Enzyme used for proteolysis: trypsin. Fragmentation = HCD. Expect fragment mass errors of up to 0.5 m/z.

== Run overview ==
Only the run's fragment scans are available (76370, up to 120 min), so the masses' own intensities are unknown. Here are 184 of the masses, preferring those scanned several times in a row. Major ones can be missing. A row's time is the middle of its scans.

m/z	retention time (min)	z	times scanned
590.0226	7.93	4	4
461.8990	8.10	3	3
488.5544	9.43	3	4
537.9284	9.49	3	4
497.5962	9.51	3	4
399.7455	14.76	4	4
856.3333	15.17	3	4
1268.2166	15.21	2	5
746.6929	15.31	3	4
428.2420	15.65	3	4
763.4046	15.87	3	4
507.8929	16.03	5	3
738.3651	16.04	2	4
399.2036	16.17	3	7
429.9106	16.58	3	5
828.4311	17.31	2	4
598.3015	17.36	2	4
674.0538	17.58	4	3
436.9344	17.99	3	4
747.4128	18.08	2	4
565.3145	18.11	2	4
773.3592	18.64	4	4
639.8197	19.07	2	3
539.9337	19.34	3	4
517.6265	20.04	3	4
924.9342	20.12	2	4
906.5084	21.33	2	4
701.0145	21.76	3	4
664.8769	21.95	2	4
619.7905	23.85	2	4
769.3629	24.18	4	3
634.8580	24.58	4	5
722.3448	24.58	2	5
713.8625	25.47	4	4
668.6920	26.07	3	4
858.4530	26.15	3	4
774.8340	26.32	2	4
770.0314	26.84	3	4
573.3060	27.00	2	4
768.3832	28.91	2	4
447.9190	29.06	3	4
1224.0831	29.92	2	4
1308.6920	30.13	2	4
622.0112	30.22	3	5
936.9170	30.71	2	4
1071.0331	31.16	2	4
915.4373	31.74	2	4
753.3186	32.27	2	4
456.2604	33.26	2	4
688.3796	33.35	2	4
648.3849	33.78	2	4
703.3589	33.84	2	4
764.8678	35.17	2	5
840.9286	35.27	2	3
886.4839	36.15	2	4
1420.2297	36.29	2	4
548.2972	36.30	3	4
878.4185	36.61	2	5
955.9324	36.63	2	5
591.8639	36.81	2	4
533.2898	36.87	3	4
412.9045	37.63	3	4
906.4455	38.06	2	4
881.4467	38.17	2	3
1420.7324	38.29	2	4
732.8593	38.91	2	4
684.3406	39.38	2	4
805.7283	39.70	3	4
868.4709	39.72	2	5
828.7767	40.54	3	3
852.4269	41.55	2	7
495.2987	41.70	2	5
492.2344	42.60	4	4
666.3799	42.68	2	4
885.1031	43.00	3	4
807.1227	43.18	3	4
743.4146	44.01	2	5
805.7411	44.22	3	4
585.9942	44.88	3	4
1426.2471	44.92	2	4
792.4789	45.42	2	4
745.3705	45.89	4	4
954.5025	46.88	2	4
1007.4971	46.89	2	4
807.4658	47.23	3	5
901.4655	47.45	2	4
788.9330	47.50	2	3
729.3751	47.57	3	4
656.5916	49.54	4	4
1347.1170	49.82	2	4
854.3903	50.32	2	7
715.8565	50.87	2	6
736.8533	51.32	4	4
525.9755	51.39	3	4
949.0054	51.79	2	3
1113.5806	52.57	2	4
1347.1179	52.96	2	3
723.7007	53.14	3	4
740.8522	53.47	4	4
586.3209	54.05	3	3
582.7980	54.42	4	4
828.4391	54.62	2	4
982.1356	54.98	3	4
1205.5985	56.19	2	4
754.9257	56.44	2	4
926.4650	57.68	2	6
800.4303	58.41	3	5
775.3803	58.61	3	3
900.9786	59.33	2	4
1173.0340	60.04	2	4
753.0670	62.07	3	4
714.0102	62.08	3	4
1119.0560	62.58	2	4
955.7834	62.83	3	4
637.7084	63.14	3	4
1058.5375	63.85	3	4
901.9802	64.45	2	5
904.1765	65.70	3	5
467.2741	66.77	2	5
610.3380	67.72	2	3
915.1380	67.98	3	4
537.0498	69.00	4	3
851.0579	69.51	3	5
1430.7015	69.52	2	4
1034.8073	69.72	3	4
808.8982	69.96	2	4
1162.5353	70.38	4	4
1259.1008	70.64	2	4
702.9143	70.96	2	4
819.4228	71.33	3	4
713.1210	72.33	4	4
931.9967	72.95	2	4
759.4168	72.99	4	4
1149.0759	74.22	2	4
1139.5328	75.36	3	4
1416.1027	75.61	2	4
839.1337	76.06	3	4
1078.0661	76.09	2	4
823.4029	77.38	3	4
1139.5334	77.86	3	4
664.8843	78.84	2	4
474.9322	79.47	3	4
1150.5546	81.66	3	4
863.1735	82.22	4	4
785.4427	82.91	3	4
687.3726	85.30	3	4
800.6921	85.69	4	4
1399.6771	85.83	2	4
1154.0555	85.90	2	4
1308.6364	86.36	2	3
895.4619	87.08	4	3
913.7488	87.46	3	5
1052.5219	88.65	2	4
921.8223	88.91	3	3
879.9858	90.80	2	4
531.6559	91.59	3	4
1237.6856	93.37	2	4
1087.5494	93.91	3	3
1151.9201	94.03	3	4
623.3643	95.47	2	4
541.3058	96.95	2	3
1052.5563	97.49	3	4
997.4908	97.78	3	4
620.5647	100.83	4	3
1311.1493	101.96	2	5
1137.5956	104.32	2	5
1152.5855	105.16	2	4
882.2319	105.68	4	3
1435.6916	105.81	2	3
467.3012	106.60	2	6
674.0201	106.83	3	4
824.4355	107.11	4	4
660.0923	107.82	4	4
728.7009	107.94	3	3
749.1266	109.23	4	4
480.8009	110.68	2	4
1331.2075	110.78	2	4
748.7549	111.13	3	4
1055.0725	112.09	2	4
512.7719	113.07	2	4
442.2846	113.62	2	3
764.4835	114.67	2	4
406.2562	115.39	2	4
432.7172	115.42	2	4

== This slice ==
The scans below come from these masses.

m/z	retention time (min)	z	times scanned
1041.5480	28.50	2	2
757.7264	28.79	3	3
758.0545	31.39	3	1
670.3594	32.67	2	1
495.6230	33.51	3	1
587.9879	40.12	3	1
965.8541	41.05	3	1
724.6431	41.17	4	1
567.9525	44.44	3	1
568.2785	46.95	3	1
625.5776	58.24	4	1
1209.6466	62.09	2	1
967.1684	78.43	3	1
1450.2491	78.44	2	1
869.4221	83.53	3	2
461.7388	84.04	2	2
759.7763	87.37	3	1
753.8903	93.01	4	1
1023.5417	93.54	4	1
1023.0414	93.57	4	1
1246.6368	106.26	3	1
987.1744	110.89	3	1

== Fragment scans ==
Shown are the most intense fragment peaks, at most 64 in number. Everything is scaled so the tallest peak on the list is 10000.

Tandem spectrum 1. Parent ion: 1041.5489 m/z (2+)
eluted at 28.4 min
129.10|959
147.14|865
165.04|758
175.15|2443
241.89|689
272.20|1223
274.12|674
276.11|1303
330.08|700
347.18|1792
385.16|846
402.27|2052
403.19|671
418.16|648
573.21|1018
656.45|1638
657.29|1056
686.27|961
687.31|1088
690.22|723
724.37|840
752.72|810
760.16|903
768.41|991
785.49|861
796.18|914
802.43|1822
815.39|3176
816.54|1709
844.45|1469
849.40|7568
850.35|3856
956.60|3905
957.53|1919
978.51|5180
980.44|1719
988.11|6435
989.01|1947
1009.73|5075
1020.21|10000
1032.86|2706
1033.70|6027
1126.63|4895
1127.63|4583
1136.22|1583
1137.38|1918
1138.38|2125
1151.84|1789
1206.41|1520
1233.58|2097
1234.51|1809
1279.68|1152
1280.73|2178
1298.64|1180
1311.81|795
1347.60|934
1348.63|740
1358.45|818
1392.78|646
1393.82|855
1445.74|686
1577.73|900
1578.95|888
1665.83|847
Fragment assignments: [(175.15, "y1"), (274.12, "y2"), (402.27, "y3"), (573.21, "y4"), (686.27, "y5"), (1151.84, "y9"), (1279.68, "y10"), (1392.78, "y11"), (1577.73, "y13"), (276.11, "b2"), (347.18, "b3"), (418.16, "b4"), (690.22, "b7"), (385.16, "y3-NH3"), (330.08, "b3-NH3"), (785.49, "b8-H2O"), (1032.86, "prec-H2O++"), (403.19, "y3 isotope")]
Top candidate: M[+15.9949]QAASGQLQQSHLLK[+43.0058]QVR
Chance of being right: 0.35
Alternatives: another sequence or form, 0.65

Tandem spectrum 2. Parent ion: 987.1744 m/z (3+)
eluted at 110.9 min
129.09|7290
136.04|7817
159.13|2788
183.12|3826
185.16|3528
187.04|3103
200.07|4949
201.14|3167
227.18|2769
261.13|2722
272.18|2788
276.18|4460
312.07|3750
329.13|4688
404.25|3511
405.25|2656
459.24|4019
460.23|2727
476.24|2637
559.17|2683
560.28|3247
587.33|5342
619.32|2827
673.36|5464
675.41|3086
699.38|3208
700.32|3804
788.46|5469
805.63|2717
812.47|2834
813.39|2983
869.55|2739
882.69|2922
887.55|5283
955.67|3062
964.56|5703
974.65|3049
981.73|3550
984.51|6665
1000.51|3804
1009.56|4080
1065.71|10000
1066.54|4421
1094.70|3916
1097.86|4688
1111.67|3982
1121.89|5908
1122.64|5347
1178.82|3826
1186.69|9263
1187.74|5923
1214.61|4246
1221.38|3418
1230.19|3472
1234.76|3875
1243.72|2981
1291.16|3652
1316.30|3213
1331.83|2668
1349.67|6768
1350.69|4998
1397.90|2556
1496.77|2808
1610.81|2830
Fragment assignments: [(276.18, "y2"), (404.25, "y3"), (560.28, "y5"), (673.36, "y6"), (788.46, "y7"), (887.55, "y8"), (1000.51, "y9"), (1186.69, "y11"), (1496.77, "y13"), (955.67, "y17++"), (1065.71, "y19++"), (1121.89, "y20++"), (1178.82, "y21++"), (1316.30, "y23++"), (200.07, "b2"), (329.13, "b3"), (476.24, "b4"), (129.09, "y1-H2O"), (869.55, "y8-H2O"), (882.69, "y16-NH3++"), (183.12, "b2-NH3"), (312.07, "b3-NH3"), (699.38, "b6-H2O"), (700.32, "b6-NH3"), (812.47, "b7-H2O"), (813.39, "b7-NH3"), (675.41, "y12++ or b12++"), (805.63, "y14++ or b14++"), (1349.67, "b12 or y12"), (1610.81, "y14 or b14"), (136.04, "immonium Y"), (1187.74, "y11 isotope")]
Top candidate: QAEFQILYGEGINFYGELVDLGVKEK
Chance of being right: 0.99

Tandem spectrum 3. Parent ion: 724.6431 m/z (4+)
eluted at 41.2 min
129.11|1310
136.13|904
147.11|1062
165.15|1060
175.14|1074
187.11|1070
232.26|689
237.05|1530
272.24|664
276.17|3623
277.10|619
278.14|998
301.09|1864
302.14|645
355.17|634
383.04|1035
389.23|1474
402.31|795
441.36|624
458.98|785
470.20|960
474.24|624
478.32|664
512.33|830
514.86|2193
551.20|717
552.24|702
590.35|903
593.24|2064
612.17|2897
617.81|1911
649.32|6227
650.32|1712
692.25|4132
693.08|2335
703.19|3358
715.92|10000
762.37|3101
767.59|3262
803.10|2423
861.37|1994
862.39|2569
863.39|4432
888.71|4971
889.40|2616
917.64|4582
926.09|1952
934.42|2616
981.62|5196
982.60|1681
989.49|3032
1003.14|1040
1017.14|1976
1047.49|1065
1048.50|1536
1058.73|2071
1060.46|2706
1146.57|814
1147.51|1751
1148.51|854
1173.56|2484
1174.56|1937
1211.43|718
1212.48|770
Fragment assignments: [(147.11, "y1"), (278.14, "y2"), (478.32, "y4"), (649.32, "y6"), (762.37, "y7"), (863.39, "y8"), (934.42, "y9"), (514.86, "b9++"), (767.59, "b14++"), (803.10, "b15++"), (888.71, "b17++"), (593.24, "b17+++"), (917.64, "b18++"), (981.62, "b19++"), (1017.14, "b20++"), (129.11, "y1-H2O"), (1058.73, "b21-H2O++"), (175.14, "a2"), (474.24, "a5"), (612.17, "b18+++ or b11++"), (650.32, "y6 isotope")]
Top candidate: TTIVSVRRN[+0.9840]GHVVIAGDGQATLGNTVMK
Chance of being right: 0.80
Alternatives: another sequence or form, 0.20

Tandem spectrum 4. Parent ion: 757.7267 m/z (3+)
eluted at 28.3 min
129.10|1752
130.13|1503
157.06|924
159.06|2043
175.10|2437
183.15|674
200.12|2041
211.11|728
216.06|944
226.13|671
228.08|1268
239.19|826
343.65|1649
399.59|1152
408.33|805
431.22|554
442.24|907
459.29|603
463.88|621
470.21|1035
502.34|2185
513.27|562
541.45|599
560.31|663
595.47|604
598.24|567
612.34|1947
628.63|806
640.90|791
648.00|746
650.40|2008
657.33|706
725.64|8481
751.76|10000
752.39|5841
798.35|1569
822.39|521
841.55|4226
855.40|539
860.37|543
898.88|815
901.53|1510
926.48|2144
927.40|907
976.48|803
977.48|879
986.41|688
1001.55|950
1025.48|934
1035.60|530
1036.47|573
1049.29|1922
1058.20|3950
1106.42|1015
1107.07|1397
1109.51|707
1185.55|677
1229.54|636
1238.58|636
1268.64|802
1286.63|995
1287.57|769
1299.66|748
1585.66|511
Fragment assignments: [(175.10, "y1"), (459.29, "y4"), (343.65, "y6++"), (408.33, "y7++"), (502.34, "y9++"), (901.53, "y16++"), (1001.55, "y18++"), (1058.20, "y19++"), (470.21, "b4"), (541.45, "b5"), (612.34, "b6"), (926.48, "b8"), (463.88, "b8++"), (1025.48, "b9"), (1268.64, "b11"), (1585.66, "b14"), (157.06, "y1-H2O"), (986.41, "y9-NH3"), (1229.54, "y11-NH3"), (841.55, "b15-H2O++"), (129.10, "a1"), (442.24, "y4-NH3 or a4"), (798.35, "b7 or y7-NH3"), (1049.29, "b19++ or y19-H2O++"), (751.76, "prec-H2O+++"), (159.06, "immonium W"), (927.40, "b8 isotope")]
Top candidate: RIAEAAWQVNESTENIGARR
Chance of being right: 0.99

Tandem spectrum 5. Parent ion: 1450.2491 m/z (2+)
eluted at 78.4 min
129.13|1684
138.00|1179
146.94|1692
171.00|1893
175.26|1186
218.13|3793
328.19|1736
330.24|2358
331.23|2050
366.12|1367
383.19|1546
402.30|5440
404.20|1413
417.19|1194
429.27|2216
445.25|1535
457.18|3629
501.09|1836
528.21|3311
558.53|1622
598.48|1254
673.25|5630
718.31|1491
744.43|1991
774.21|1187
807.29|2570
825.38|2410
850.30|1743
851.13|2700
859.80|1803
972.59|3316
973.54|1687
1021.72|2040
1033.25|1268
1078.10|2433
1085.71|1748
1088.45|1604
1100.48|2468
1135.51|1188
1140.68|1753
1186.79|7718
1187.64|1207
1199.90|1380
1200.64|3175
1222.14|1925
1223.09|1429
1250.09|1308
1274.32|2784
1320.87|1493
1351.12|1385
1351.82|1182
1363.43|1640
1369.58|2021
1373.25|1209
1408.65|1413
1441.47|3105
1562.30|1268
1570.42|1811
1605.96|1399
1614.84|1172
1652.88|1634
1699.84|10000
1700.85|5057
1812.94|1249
Fragment assignments: [(218.13, "y2"), (331.23, "y3"), (402.30, "y4"), (1088.45, "y11"), (1699.84, "y16"), (1186.79, "y22++"), (1222.14, "y23++"), (1351.12, "y25++"), (328.19, "b3"), (457.18, "b4"), (528.21, "b5"), (825.38, "b8"), (972.59, "b9"), (1200.64, "b11"), (1100.48, "b20++"), (129.13, "y1-H2O"), (1408.65, "b13-H2O"), (171.00, "a2"), (429.27, "a4"), (1085.71, "b10 or y20-H2O++"), (1441.47, "prec-H2O++"), (973.54, "b9 isotope"), (1700.85, "y16 isotope")]
Top candidate: VVEEAPSIFLDPETRQAMGEQAVALAK
Chance of being right: 0.99

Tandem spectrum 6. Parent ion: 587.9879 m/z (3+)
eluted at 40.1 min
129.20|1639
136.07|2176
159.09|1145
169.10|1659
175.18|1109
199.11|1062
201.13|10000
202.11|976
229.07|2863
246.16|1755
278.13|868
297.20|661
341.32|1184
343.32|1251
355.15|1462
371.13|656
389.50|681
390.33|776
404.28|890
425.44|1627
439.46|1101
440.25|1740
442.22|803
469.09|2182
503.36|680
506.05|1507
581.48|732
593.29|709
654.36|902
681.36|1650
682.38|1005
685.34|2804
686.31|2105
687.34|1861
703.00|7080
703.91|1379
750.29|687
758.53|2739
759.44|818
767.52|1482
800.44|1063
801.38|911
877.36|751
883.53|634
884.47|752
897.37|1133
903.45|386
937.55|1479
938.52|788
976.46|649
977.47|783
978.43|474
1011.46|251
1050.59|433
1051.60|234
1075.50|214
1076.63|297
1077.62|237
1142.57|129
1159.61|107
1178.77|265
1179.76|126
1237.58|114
Fragment assignments: [(175.18, "y1"), (246.16, "y2"), (503.36, "y4"), (800.44, "y7"), (937.55, "y8"), (1050.59, "y9"), (1178.77, "y10"), (654.36, "y11++"), (703.00, "y12++"), (767.52, "y13++"), (229.07, "b2"), (1075.50, "b9"), (758.53, "y13-H2O++"), (404.28, "b7-H2O++"), (685.34, "b12-H2O++"), (201.13, "a2"), (469.09, "y12+++ or y8++"), (938.52, "y8 isotope"), (1051.60, "y9 isotope"), (1179.76, "y10 isotope")]
Top candidate: DIEPEQIHLAIKEAR
Chance of being right: 0.99

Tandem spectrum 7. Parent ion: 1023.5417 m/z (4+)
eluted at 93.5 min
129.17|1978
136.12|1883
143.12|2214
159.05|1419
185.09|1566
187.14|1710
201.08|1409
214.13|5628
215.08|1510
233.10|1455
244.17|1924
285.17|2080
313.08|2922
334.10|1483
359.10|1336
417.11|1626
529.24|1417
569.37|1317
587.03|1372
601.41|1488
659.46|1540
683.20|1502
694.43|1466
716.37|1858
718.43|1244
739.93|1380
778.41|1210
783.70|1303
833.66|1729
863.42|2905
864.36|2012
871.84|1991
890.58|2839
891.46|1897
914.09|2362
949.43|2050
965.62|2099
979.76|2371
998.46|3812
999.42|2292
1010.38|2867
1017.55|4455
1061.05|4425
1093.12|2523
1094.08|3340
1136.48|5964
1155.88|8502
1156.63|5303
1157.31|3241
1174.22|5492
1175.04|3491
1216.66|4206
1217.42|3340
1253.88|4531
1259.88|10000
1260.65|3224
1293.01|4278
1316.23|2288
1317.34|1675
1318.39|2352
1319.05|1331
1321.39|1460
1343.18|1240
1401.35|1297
Fragment assignments: [(417.11, "y4"), (601.41, "y6"), (716.37, "y7"), (863.42, "y8"), (718.43, "y14++"), (965.62, "y19++"), (1155.88, "y23++"), (998.46, "y29+++"), (1316.23, "y37+++"), (143.12, "b2"), (214.13, "b3"), (313.08, "b4"), (683.20, "b7"), (833.66, "b15++"), (129.17, "y1-H2O"), (201.08, "y2-NH3"), (1318.39, "b25-H2O++"), (285.17, "a4"), (1216.66, "y34+++ or y12-NH3"), (159.05, "immonium W"), (864.36, "y8 isotope")]
Top candidate: AAAVEQLQVWGQRNNIPVIAQHTGADSASVIFDAIQAAK isolated at M+3
Chance of being right: 0.80
Alternatives: another sequence or form, 0.20

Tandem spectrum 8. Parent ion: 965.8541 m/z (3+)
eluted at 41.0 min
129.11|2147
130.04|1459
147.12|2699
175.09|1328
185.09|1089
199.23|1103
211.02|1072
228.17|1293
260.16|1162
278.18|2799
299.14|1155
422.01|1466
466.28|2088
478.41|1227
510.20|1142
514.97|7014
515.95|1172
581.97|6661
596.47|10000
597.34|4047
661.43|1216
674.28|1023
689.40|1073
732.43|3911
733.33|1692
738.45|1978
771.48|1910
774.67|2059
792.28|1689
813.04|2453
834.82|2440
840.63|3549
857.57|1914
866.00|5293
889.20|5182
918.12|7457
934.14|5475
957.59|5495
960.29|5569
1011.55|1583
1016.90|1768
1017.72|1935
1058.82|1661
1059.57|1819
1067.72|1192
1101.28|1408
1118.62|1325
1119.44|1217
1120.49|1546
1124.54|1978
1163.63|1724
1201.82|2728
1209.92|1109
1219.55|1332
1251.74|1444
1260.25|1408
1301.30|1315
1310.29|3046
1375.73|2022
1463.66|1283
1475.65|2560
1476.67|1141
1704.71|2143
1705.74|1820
Fragment assignments: [(147.12, "y1"), (278.18, "y2"), (478.41, "y4"), (1475.65, "y15"), (738.45, "y15++"), (514.97, "b9++"), (661.43, "b12++"), (889.20, "b17++"), (1016.90, "b20++"), (1067.72, "b21++"), (1124.54, "b22++"), (1209.92, "b24++"), (1260.25, "b25++"), (840.63, "b25+++"), (129.11, "y1-H2O"), (260.16, "y2-H2O"), (185.09, "b2-H2O"), (1011.55, "b9-NH3"), (1058.82, "b21-H2O++"), (175.09, "a2"), (934.14, "y19++ or y9"), (1476.67, "y15 isotope")]
Top candidate: TTIVSVRRN[+0.9840]GHVVIAGDGQATLGNTVMK
Chance of being right: 0.80
Alternatives: another sequence or form, 0.20

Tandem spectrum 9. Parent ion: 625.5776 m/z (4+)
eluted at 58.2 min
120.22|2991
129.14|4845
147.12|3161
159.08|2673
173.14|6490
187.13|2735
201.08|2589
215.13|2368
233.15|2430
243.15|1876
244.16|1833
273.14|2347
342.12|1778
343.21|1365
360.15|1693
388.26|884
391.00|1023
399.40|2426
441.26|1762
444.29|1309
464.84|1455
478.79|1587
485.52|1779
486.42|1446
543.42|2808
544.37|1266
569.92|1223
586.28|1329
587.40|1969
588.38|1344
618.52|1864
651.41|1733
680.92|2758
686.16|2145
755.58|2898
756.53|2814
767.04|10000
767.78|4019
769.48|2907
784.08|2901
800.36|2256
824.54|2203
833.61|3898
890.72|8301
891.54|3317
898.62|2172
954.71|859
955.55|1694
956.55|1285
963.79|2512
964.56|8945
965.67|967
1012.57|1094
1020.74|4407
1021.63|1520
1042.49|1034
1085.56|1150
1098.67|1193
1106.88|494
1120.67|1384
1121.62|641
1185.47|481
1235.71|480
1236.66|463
Fragment assignments: [(147.12, "y1"), (388.26, "y3"), (587.40, "y5"), (399.40, "y7++"), (1098.67, "y10"), (1235.71, "y11"), (618.52, "y11++"), (833.61, "y15++"), (890.72, "y16++"), (964.56, "y17++"), (1020.74, "y18++"), (273.14, "b3"), (360.15, "b4"), (129.14, "y1-H2O"), (342.12, "b4-H2O"), (441.26, "b5-H2O"), (120.22, "immonium F"), (1236.66, "y11 isotope")]
Top candidate: SGQSVIFN[+0.9840]ESVDHGPFPLAQLKK
Chance of being right: 0.85
Alternatives: SGQSVIFNESVDHGPFPLAQ[+0.9840]LKK, 0.10

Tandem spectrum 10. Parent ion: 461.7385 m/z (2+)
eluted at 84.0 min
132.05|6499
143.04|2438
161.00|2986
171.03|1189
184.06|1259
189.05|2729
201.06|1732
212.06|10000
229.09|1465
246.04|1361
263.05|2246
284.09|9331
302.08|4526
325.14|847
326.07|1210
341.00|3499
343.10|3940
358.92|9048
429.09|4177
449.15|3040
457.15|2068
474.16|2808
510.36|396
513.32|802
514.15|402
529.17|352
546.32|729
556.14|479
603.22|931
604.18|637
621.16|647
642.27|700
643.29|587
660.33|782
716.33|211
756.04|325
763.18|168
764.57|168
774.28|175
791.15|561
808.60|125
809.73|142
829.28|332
Fragment assignments: [(132.05, "y1"), (263.05, "y2"), (474.16, "y4"), (621.16, "y5"), (189.05, "b2"), (302.08, "b3"), (449.15, "b4"), (546.32, "b5"), (660.33, "b6"), (246.04, "y2-NH3"), (457.15, "y4-NH3"), (603.22, "y5-H2O"), (716.33, "y6-H2O"), (171.03, "b2-H2O"), (284.09, "b3-H2O"), (529.17, "b5-NH3"), (642.27, "b6-H2O"), (774.28, "b7-NH3"), (161.00, "a2")]
Top candidate: STIFPNMI
Chance of being right: 0.99

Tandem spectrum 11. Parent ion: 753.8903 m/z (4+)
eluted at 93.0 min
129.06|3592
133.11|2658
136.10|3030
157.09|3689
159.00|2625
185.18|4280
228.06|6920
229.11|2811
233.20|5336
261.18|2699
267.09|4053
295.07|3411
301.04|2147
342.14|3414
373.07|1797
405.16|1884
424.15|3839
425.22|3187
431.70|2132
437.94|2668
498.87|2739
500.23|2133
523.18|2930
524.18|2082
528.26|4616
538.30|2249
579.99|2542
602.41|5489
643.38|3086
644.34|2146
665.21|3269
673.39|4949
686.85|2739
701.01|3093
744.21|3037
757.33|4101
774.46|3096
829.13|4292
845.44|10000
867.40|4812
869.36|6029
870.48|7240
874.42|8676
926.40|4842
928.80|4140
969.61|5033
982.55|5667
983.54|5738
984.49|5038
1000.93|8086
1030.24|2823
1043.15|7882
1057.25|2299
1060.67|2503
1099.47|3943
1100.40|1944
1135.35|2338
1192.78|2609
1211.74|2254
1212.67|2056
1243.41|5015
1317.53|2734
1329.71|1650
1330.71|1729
Fragment assignments: [(523.18, "y4"), (498.87, "y9++"), (1329.71, "y12"), (701.01, "y13++"), (869.36, "y16++"), (926.40, "y17++"), (969.61, "y18++"), (1043.15, "y19++"), (1099.47, "y20++"), (1135.35, "y21++"), (757.33, "y21+++"), (1192.78, "y22++"), (1243.41, "y23++"), (829.13, "y23+++"), (228.06, "b2"), (342.14, "b3"), (528.26, "b4"), (744.21, "b6"), (538.30, "b9++"), (673.39, "b18+++"), (129.06, "y1-H2O"), (500.23, "a4"), (579.99, "y16+++ or y5"), (159.00, "immonium W"), (1330.71, "y12 isotope")]
Top candidate: VQNWTDALFSLTVHAPVHPFTAGQFTK
Chance of being right: 0.99

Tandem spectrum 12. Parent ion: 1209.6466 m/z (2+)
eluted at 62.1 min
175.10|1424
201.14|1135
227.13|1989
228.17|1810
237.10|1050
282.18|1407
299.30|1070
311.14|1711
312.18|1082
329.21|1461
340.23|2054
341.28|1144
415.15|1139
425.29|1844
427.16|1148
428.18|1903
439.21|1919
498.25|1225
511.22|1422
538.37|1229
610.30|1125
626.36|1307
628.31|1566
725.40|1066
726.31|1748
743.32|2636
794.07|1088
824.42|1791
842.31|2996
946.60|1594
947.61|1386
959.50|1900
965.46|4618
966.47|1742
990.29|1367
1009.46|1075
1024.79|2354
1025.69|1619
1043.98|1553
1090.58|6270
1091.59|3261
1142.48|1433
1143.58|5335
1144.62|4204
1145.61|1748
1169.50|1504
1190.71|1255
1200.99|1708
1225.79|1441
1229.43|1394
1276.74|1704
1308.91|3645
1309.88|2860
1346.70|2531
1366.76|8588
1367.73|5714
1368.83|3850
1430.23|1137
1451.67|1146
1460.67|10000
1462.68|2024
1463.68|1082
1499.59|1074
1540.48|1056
Fragment assignments: [(1090.58, "y10"), (610.30, "y11++"), (1276.74, "y12"), (1462.68, "y14"), (227.13, "b2"), (340.23, "b3"), (439.21, "b4"), (538.37, "b5"), (726.31, "b7"), (1143.58, "y22-H2O++"), (1091.59, "y10 isotope"), (1463.68, "y14 isotope")]
Top candidate: LLIVVTSTQGEGEPPEEAVALHK isolated at M+1
Chance of being right: 0.60
Alternatives: LLIVVTSTQ[+0.9840]GEGEPPEEAVALHK, 0.20; another sequence or form, 0.20

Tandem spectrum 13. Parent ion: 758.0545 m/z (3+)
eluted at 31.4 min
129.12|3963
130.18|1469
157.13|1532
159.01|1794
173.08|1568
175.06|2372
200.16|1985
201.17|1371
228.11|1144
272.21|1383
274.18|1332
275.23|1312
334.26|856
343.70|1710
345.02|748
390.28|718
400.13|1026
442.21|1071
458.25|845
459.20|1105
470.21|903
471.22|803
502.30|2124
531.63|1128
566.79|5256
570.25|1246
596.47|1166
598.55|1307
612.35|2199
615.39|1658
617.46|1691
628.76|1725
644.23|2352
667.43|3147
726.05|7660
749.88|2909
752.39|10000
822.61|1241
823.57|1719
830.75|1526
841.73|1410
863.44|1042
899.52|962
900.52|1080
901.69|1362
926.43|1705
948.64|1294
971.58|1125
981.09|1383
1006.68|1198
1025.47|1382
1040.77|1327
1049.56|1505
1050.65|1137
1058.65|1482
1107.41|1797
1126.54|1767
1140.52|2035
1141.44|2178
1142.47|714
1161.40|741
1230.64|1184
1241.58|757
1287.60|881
Compared with scan 4, the neutral mass is about 0.98 Da heavier. Shared peaks include that scan's b6, b8, b9, y1, y4, y6++, y9++ and y19++.
Fragment assignments: [(175.06, "y1"), (459.20, "y4"), (343.70, "y6++"), (502.30, "y9++"), (566.79, "y10++"), (830.75, "y14++"), (1058.65, "y19++"), (470.21, "b4"), (612.35, "b6"), (926.43, "b8"), (1025.47, "b9"), (1140.52, "b10"), (971.58, "b18++"), (129.12, "a1"), (1241.58, "a11"), (442.21, "y4-NH3 or a4"), (1049.56, "b19++ or y19-H2O++"), (752.39, "prec-H2O+++"), (159.01, "immonium W")]
Top candidate: RIAEAAWQVN[+0.9840]ESTENIGARR
Chance of being right: 0.98

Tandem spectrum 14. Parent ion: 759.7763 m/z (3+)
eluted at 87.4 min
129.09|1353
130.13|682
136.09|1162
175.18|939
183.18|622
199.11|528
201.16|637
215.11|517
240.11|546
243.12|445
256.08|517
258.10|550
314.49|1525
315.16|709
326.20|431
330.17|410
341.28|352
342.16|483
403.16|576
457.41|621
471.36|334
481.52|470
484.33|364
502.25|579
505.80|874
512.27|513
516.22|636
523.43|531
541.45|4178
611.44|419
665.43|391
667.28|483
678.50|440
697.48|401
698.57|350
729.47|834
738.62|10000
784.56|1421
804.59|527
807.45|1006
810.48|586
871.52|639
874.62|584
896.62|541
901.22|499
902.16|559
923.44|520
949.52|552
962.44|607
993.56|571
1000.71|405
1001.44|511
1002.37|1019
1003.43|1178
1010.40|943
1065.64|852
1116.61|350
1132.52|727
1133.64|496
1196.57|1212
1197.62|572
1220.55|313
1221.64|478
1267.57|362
Fragment assignments: [(175.18, "y1"), (314.49, "y5++"), (1010.40, "y9"), (505.80, "y9++"), (874.62, "y16++"), (1065.64, "y19++"), (871.52, "b7"), (1267.57, "b11"), (993.56, "y9-NH3"), (243.12, "b2-H2O"), (512.27, "b4-H2O"), (541.45, "y10++ or b9++"), (1196.57, "y11 or b10")]
Top candidate: M[+15.9949]LIRVEIPIDAPGIDALLRR
Chance of being right: 0.99

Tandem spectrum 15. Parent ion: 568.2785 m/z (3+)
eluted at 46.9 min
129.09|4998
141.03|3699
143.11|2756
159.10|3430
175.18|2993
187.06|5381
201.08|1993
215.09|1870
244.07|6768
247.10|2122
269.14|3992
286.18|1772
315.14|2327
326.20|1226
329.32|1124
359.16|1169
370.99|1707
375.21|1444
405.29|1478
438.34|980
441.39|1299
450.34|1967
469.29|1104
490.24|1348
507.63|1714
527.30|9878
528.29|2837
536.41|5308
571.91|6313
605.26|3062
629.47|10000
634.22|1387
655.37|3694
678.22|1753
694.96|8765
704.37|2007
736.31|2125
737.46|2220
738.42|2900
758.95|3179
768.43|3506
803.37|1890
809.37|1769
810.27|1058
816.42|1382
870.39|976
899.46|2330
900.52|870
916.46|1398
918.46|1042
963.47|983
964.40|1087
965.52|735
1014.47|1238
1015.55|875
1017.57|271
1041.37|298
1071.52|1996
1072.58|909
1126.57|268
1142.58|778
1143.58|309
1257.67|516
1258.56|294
Fragment assignments: [(175.18, "y1"), (359.16, "y3"), (527.30, "y5"), (655.37, "y6"), (768.43, "y7"), (899.46, "y8"), (450.34, "y8++"), (1014.47, "y9"), (507.63, "y9++"), (1071.52, "y10"), (536.41, "y10++"), (1142.58, "y11"), (571.91, "y11++"), (1257.67, "y12"), (629.47, "y12++"), (694.96, "y13++"), (758.95, "y15++"), (816.42, "y16++"), (187.06, "b2"), (244.07, "b3"), (315.14, "b4"), (159.10, "a2"), (528.29, "y5 isotope"), (900.52, "y8 isotope"), (1015.55, "y9 isotope"), (1072.58, "y10 isotope"), (1143.58, "y11 isotope"), (1258.56, "y12 isotope")]
Top candidate: ADGAMDAGN[+0.9840]MLKPALAR
Chance of being right: 0.98

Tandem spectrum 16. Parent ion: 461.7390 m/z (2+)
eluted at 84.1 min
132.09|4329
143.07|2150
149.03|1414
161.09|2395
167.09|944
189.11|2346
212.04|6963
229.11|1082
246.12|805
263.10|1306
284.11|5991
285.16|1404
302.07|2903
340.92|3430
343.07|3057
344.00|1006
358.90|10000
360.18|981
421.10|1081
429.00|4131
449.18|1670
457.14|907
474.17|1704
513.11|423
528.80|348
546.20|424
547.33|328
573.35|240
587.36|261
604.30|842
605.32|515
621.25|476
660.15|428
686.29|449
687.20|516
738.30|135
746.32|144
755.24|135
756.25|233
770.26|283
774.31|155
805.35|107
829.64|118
The same precursor as scan 10 and at about the same time. Recurring here: that scan's b3, b4, b5, b6, y1, y2, y4 and y5.
Fragment assignments: [(132.09, "y1"), (263.10, "y2"), (474.17, "y4"), (621.25, "y5"), (189.11, "b2"), (302.07, "b3"), (449.18, "b4"), (546.20, "b5"), (660.15, "b6"), (246.12, "y2-NH3"), (360.18, "y3-NH3"), (457.14, "y4-NH3"), (604.30, "y5-NH3"), (284.11, "b3-H2O"), (774.31, "b7-NH3"), (161.09, "a2")]
Top candidate: STIFPNMI
Chance of being right: 0.99

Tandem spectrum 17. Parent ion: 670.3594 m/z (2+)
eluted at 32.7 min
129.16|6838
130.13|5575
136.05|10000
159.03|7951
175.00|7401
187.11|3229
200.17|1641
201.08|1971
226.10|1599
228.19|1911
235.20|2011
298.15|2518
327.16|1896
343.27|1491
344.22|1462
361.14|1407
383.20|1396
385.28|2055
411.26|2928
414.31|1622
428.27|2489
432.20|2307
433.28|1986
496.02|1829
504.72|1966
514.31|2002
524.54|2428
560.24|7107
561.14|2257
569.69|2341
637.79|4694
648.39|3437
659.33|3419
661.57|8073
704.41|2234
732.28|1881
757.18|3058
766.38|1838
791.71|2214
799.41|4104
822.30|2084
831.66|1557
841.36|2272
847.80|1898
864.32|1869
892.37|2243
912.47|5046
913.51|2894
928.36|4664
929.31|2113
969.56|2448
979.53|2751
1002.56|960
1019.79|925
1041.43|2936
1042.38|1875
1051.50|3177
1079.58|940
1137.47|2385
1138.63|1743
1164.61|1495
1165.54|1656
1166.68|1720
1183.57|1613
Fragment assignments: [(175.00, "y1"), (361.14, "y2"), (799.41, "y6"), (912.47, "y7"), (428.27, "b4"), (704.41, "b6"), (892.37, "b8"), (979.53, "b9"), (1165.54, "b10"), (343.27, "y2-H2O"), (1051.50, "y8-NH3"), (1164.61, "y9-NH3"), (411.26, "b4-NH3"), (661.57, "prec-H2O++"), (136.05, "immonium Y"), (913.51, "y7 isotope")]
Top candidate: SALRLYTSSWR
Chance of being right: 0.95

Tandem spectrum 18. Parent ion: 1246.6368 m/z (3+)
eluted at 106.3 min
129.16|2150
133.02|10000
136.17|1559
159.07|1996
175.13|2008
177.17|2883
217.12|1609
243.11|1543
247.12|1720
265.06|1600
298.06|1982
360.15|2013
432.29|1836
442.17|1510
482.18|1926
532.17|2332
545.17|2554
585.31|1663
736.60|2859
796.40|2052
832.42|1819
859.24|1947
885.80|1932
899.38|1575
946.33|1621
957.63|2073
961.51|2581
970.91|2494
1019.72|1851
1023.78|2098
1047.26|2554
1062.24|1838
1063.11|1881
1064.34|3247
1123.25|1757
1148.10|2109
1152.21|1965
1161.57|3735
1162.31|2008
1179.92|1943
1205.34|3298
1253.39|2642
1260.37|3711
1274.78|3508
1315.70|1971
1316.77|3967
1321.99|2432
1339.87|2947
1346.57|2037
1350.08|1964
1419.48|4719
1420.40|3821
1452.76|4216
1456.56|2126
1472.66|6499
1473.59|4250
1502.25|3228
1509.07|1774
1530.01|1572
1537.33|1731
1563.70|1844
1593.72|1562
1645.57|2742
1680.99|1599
Fragment assignments: [(175.13, "y1"), (432.29, "y3"), (545.17, "y4"), (832.42, "y7"), (961.51, "y8"), (1161.57, "y10"), (1274.78, "y11"), (1472.66, "y13"), (1260.37, "y23++"), (1316.77, "y24++"), (1502.25, "y28++"), (1645.57, "y31++"), (1680.99, "y32++"), (265.06, "b2"), (133.02, "b2++"), (1563.70, "b15"), (247.12, "b2-H2O"), (360.15, "b3-H2O"), (1315.70, "b26-H2O++"), (136.17, "immonium Y"), (1473.59, "y13 isotope")]
Top candidate: YTLAGTEVSALLGRMPSAVGYQPTLAEEMGVLQER
Chance of being right: 0.90

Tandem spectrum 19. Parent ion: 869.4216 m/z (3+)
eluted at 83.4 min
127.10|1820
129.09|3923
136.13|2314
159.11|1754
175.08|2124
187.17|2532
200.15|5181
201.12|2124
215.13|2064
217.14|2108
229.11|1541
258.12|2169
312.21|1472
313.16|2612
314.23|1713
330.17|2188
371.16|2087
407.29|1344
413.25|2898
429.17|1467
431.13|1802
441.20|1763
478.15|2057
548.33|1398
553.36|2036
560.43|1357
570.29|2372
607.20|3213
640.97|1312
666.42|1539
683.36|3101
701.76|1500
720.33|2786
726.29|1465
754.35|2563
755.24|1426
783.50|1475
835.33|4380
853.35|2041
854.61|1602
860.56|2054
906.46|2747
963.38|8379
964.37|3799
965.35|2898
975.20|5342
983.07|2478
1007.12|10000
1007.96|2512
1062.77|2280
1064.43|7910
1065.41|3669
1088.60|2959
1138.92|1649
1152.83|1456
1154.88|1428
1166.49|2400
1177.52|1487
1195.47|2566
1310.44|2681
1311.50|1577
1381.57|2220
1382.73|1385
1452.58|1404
Fragment assignments: [(175.08, "y1"), (407.29, "y3"), (478.15, "y4"), (607.20, "y5"), (720.33, "y6"), (835.33, "y7"), (906.46, "y8"), (963.38, "y9"), (1064.43, "y10"), (1195.47, "y11"), (1310.44, "y12"), (1381.57, "y13"), (1452.58, "y14"), (200.15, "b2"), (313.16, "b3"), (441.20, "b4"), (570.29, "b5"), (683.36, "b6"), (754.35, "b7"), (1166.49, "b22++"), (258.12, "y2-H2O"), (1177.52, "y11-H2O"), (755.24, "b7 isotope"), (964.37, "y9 isotope"), (1065.41, "y10 isotope"), (1311.50, "y12 isotope"), (1382.73, "y13 isotope")]
Top candidate: AQLQEIAQTK[+43.0058]AADMTGADIEAMTR
Chance of being right: 0.90

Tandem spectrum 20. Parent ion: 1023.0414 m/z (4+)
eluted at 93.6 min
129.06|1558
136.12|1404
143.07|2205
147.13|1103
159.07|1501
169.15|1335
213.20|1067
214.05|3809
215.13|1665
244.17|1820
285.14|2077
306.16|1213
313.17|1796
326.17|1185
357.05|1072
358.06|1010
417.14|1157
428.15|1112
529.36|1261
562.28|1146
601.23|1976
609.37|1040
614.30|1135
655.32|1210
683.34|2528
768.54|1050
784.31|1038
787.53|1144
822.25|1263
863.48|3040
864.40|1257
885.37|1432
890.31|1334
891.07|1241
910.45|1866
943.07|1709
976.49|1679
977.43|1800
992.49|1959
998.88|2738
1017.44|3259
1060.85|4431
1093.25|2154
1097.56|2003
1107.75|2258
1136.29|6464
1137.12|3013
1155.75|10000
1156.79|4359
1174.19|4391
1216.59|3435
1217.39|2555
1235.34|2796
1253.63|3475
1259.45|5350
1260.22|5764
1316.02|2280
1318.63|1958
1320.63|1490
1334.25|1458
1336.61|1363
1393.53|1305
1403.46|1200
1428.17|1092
Fragment assignments: [(147.13, "y1"), (417.14, "y4"), (601.23, "y6"), (863.48, "y8"), (976.49, "y9"), (1320.63, "y13"), (1155.75, "y23++"), (1093.25, "y31+++"), (1136.29, "y32+++"), (1259.45, "y35+++"), (1316.02, "y37+++"), (143.07, "b2"), (214.05, "b3"), (313.17, "b4"), (683.34, "b7"), (910.45, "b9"), (885.37, "b25+++"), (1428.17, "b27++"), (129.06, "y1-H2O"), (1260.22, "y25-H2O++"), (285.14, "a4"), (655.32, "a7"), (1216.59, "y34+++ or y12-NH3"), (1318.63, "b25-NH3++ or b25-H2O++"), (159.07, "immonium W"), (864.40, "y8 isotope")]
Top candidate: AAAVEQLQVWGQRNNIPVIAQHTGADSASVIFDAIQAAK isolated at M+1
Chance of being right: 0.85
Alternatives: another sequence or form, 0.15

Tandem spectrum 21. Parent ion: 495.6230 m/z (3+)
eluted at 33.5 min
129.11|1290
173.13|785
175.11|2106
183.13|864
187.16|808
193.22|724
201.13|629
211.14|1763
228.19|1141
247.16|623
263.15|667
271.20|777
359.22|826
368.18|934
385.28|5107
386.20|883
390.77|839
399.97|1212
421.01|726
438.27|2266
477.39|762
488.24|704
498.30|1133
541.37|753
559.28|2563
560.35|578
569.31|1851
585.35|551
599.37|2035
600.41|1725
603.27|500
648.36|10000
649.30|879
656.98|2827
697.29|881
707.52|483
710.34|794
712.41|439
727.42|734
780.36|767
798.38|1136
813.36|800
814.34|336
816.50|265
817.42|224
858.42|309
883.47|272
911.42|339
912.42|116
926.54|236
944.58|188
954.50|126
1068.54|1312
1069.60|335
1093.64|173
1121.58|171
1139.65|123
Fragment assignments: [(175.11, "y1"), (359.22, "y3"), (488.24, "y4"), (559.28, "y5"), (944.58, "y9"), (656.98, "y12++"), (438.27, "y12+++"), (707.52, "y13++"), (173.13, "b2"), (385.28, "b4"), (541.37, "b5"), (712.41, "b7"), (813.36, "b8"), (926.54, "b9"), (228.19, "y2-H2O"), (648.36, "y12-H2O++ or y12-NH3++"), (386.20, "b4 isotope"), (560.35, "y5 isotope"), (814.34, "b8 isotope")]
Top candidate: ATLVRGNTLAELAR
Chance of being right: 0.99

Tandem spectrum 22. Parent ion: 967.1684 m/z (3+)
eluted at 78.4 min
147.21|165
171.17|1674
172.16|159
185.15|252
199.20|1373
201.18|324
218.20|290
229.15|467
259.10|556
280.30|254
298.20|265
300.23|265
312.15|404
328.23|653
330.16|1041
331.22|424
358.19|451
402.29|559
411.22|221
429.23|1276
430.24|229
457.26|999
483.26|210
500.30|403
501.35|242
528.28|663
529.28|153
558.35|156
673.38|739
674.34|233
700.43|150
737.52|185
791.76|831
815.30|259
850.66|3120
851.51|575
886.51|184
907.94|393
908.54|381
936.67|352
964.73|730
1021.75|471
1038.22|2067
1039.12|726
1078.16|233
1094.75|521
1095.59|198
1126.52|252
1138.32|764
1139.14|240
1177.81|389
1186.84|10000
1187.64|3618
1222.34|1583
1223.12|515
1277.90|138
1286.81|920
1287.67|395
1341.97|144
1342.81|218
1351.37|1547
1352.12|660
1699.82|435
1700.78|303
Same neutral mass as scan 5, at another charge and at about the same time. The peaks in common include scan 5's b4, b5, y2, y4, y16, y22++, y23++ and y25++.
Fragment assignments: [(147.21, "y1"), (218.20, "y2"), (402.29, "y4"), (700.43, "y7"), (886.51, "y9"), (1699.82, "y16"), (850.66, "y16++"), (907.94, "y17++"), (964.73, "y18++"), (1038.22, "y19++"), (1094.75, "y20++"), (1138.32, "y21++"), (1186.84, "y22++"), (791.76, "y22+++"), (1222.34, "y23++"), (1286.81, "y24++"), (1351.37, "y25++"), (199.20, "b2"), (328.23, "b3"), (457.26, "b4"), (528.28, "b5"), (201.18, "y2-NH3"), (483.26, "y5-H2O"), (1177.81, "y22-H2O++"), (171.17, "a2"), (300.23, "a3"), (429.23, "a4"), (529.28, "b5 isotope"), (1700.78, "y16 isotope")]
Top candidate: VVEEAPSIFLDPETRQAMGEQAVALAK
Chance of being right: 0.99

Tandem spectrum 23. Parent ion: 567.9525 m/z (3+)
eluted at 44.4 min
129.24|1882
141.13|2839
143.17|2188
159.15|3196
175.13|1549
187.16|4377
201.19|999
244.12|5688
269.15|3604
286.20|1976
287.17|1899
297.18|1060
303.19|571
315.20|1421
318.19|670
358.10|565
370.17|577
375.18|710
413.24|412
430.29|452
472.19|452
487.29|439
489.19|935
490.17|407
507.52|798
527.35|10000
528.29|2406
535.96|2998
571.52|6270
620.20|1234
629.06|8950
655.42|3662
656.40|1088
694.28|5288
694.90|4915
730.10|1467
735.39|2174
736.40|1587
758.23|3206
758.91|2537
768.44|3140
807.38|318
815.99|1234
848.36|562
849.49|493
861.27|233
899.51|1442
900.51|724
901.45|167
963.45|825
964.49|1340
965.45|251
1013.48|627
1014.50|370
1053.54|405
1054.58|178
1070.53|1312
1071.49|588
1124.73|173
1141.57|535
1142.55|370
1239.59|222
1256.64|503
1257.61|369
Compared with scan 15, this peptide measures about 0.98 Da lighter. Recurring here: scan 15's y6, y7, y8, y9++, y10++, y11++, y12++ and y16++.
Fragment assignments: [(175.13, "y1"), (430.29, "y4"), (527.35, "y5"), (655.42, "y6"), (768.44, "y7"), (899.51, "y8"), (1013.48, "y9"), (507.52, "y9++"), (1070.53, "y10"), (535.96, "y10++"), (1141.57, "y11"), (571.52, "y11++"), (1256.64, "y12"), (629.06, "y12++"), (694.28, "y13++"), (730.10, "y14++"), (758.23, "y15++"), (815.99, "y16++"), (187.16, "b2"), (244.12, "b3"), (315.20, "b4"), (413.24, "y4-NH3"), (297.18, "b4-H2O"), (159.15, "a2"), (528.29, "y5 isotope"), (656.40, "y6 isotope"), (900.51, "y8 isotope"), (1014.50, "y9 isotope"), (1071.49, "y10 isotope"), (1142.55, "y11 isotope"), (1257.61, "y12 isotope")]
Top candidate: ADGAMDAGNMLKPALAR
Chance of being right: 0.99

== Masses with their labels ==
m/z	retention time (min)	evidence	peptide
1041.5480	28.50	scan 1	M[+15.9949]QAASGQLQQSHLLK[+43.0058]QVR (only a guess)
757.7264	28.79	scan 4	RIAEAAWQVNESTENIGARR
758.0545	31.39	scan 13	RIAEAAWQVN[+0.9840]ESTENIGARR
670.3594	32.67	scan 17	SALRLYTSSWR
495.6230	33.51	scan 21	ATLVRGNTLAELAR
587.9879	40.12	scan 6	DIEPEQIHLAIKEAR
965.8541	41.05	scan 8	TTIVSVRRN[+0.9840]GHVVIAGDGQATLGNTVMK (uncertain)
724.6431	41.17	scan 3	TTIVSVRRN[+0.9840]GHVVIAGDGQATLGNTVMK (uncertain)
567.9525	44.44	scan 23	ADGAMDAGNMLKPALAR
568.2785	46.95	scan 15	ADGAMDAGN[+0.9840]MLKPALAR
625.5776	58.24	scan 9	SGQSVIFN[+0.9840]ESVDHGPFPLAQLKK (site uncertain)
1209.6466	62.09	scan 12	LLIVVTSTQGEGEPPEEAVALHK isolated at M+1 (uncertain)
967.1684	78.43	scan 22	VVEEAPSIFLDPETRQAMGEQAVALAK
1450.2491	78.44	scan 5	VVEEAPSIFLDPETRQAMGEQAVALAK
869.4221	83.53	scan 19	AQLQEIAQTK[+43.0058]AADMTGADIEAMTR
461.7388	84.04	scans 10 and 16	STIFPNMI
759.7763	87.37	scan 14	M[+15.9949]LIRVEIPIDAPGIDALLRR
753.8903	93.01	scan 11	VQNWTDALFSLTVHAPVHPFTAGQFTK
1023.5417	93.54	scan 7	AAAVEQLQVWGQRNNIPVIAQHTGADSASVIFDAIQAAK isolated at M+3 (uncertain)
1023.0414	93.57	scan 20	AAAVEQLQVWGQRNNIPVIAQHTGADSASVIFDAIQAAK isolated at M+1
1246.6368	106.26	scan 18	YTLAGTEVSALLGRMPSAVGYQPTLAEEMGVLQER
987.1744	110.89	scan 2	QAEFQILYGEGINFYGELVDLGVKEK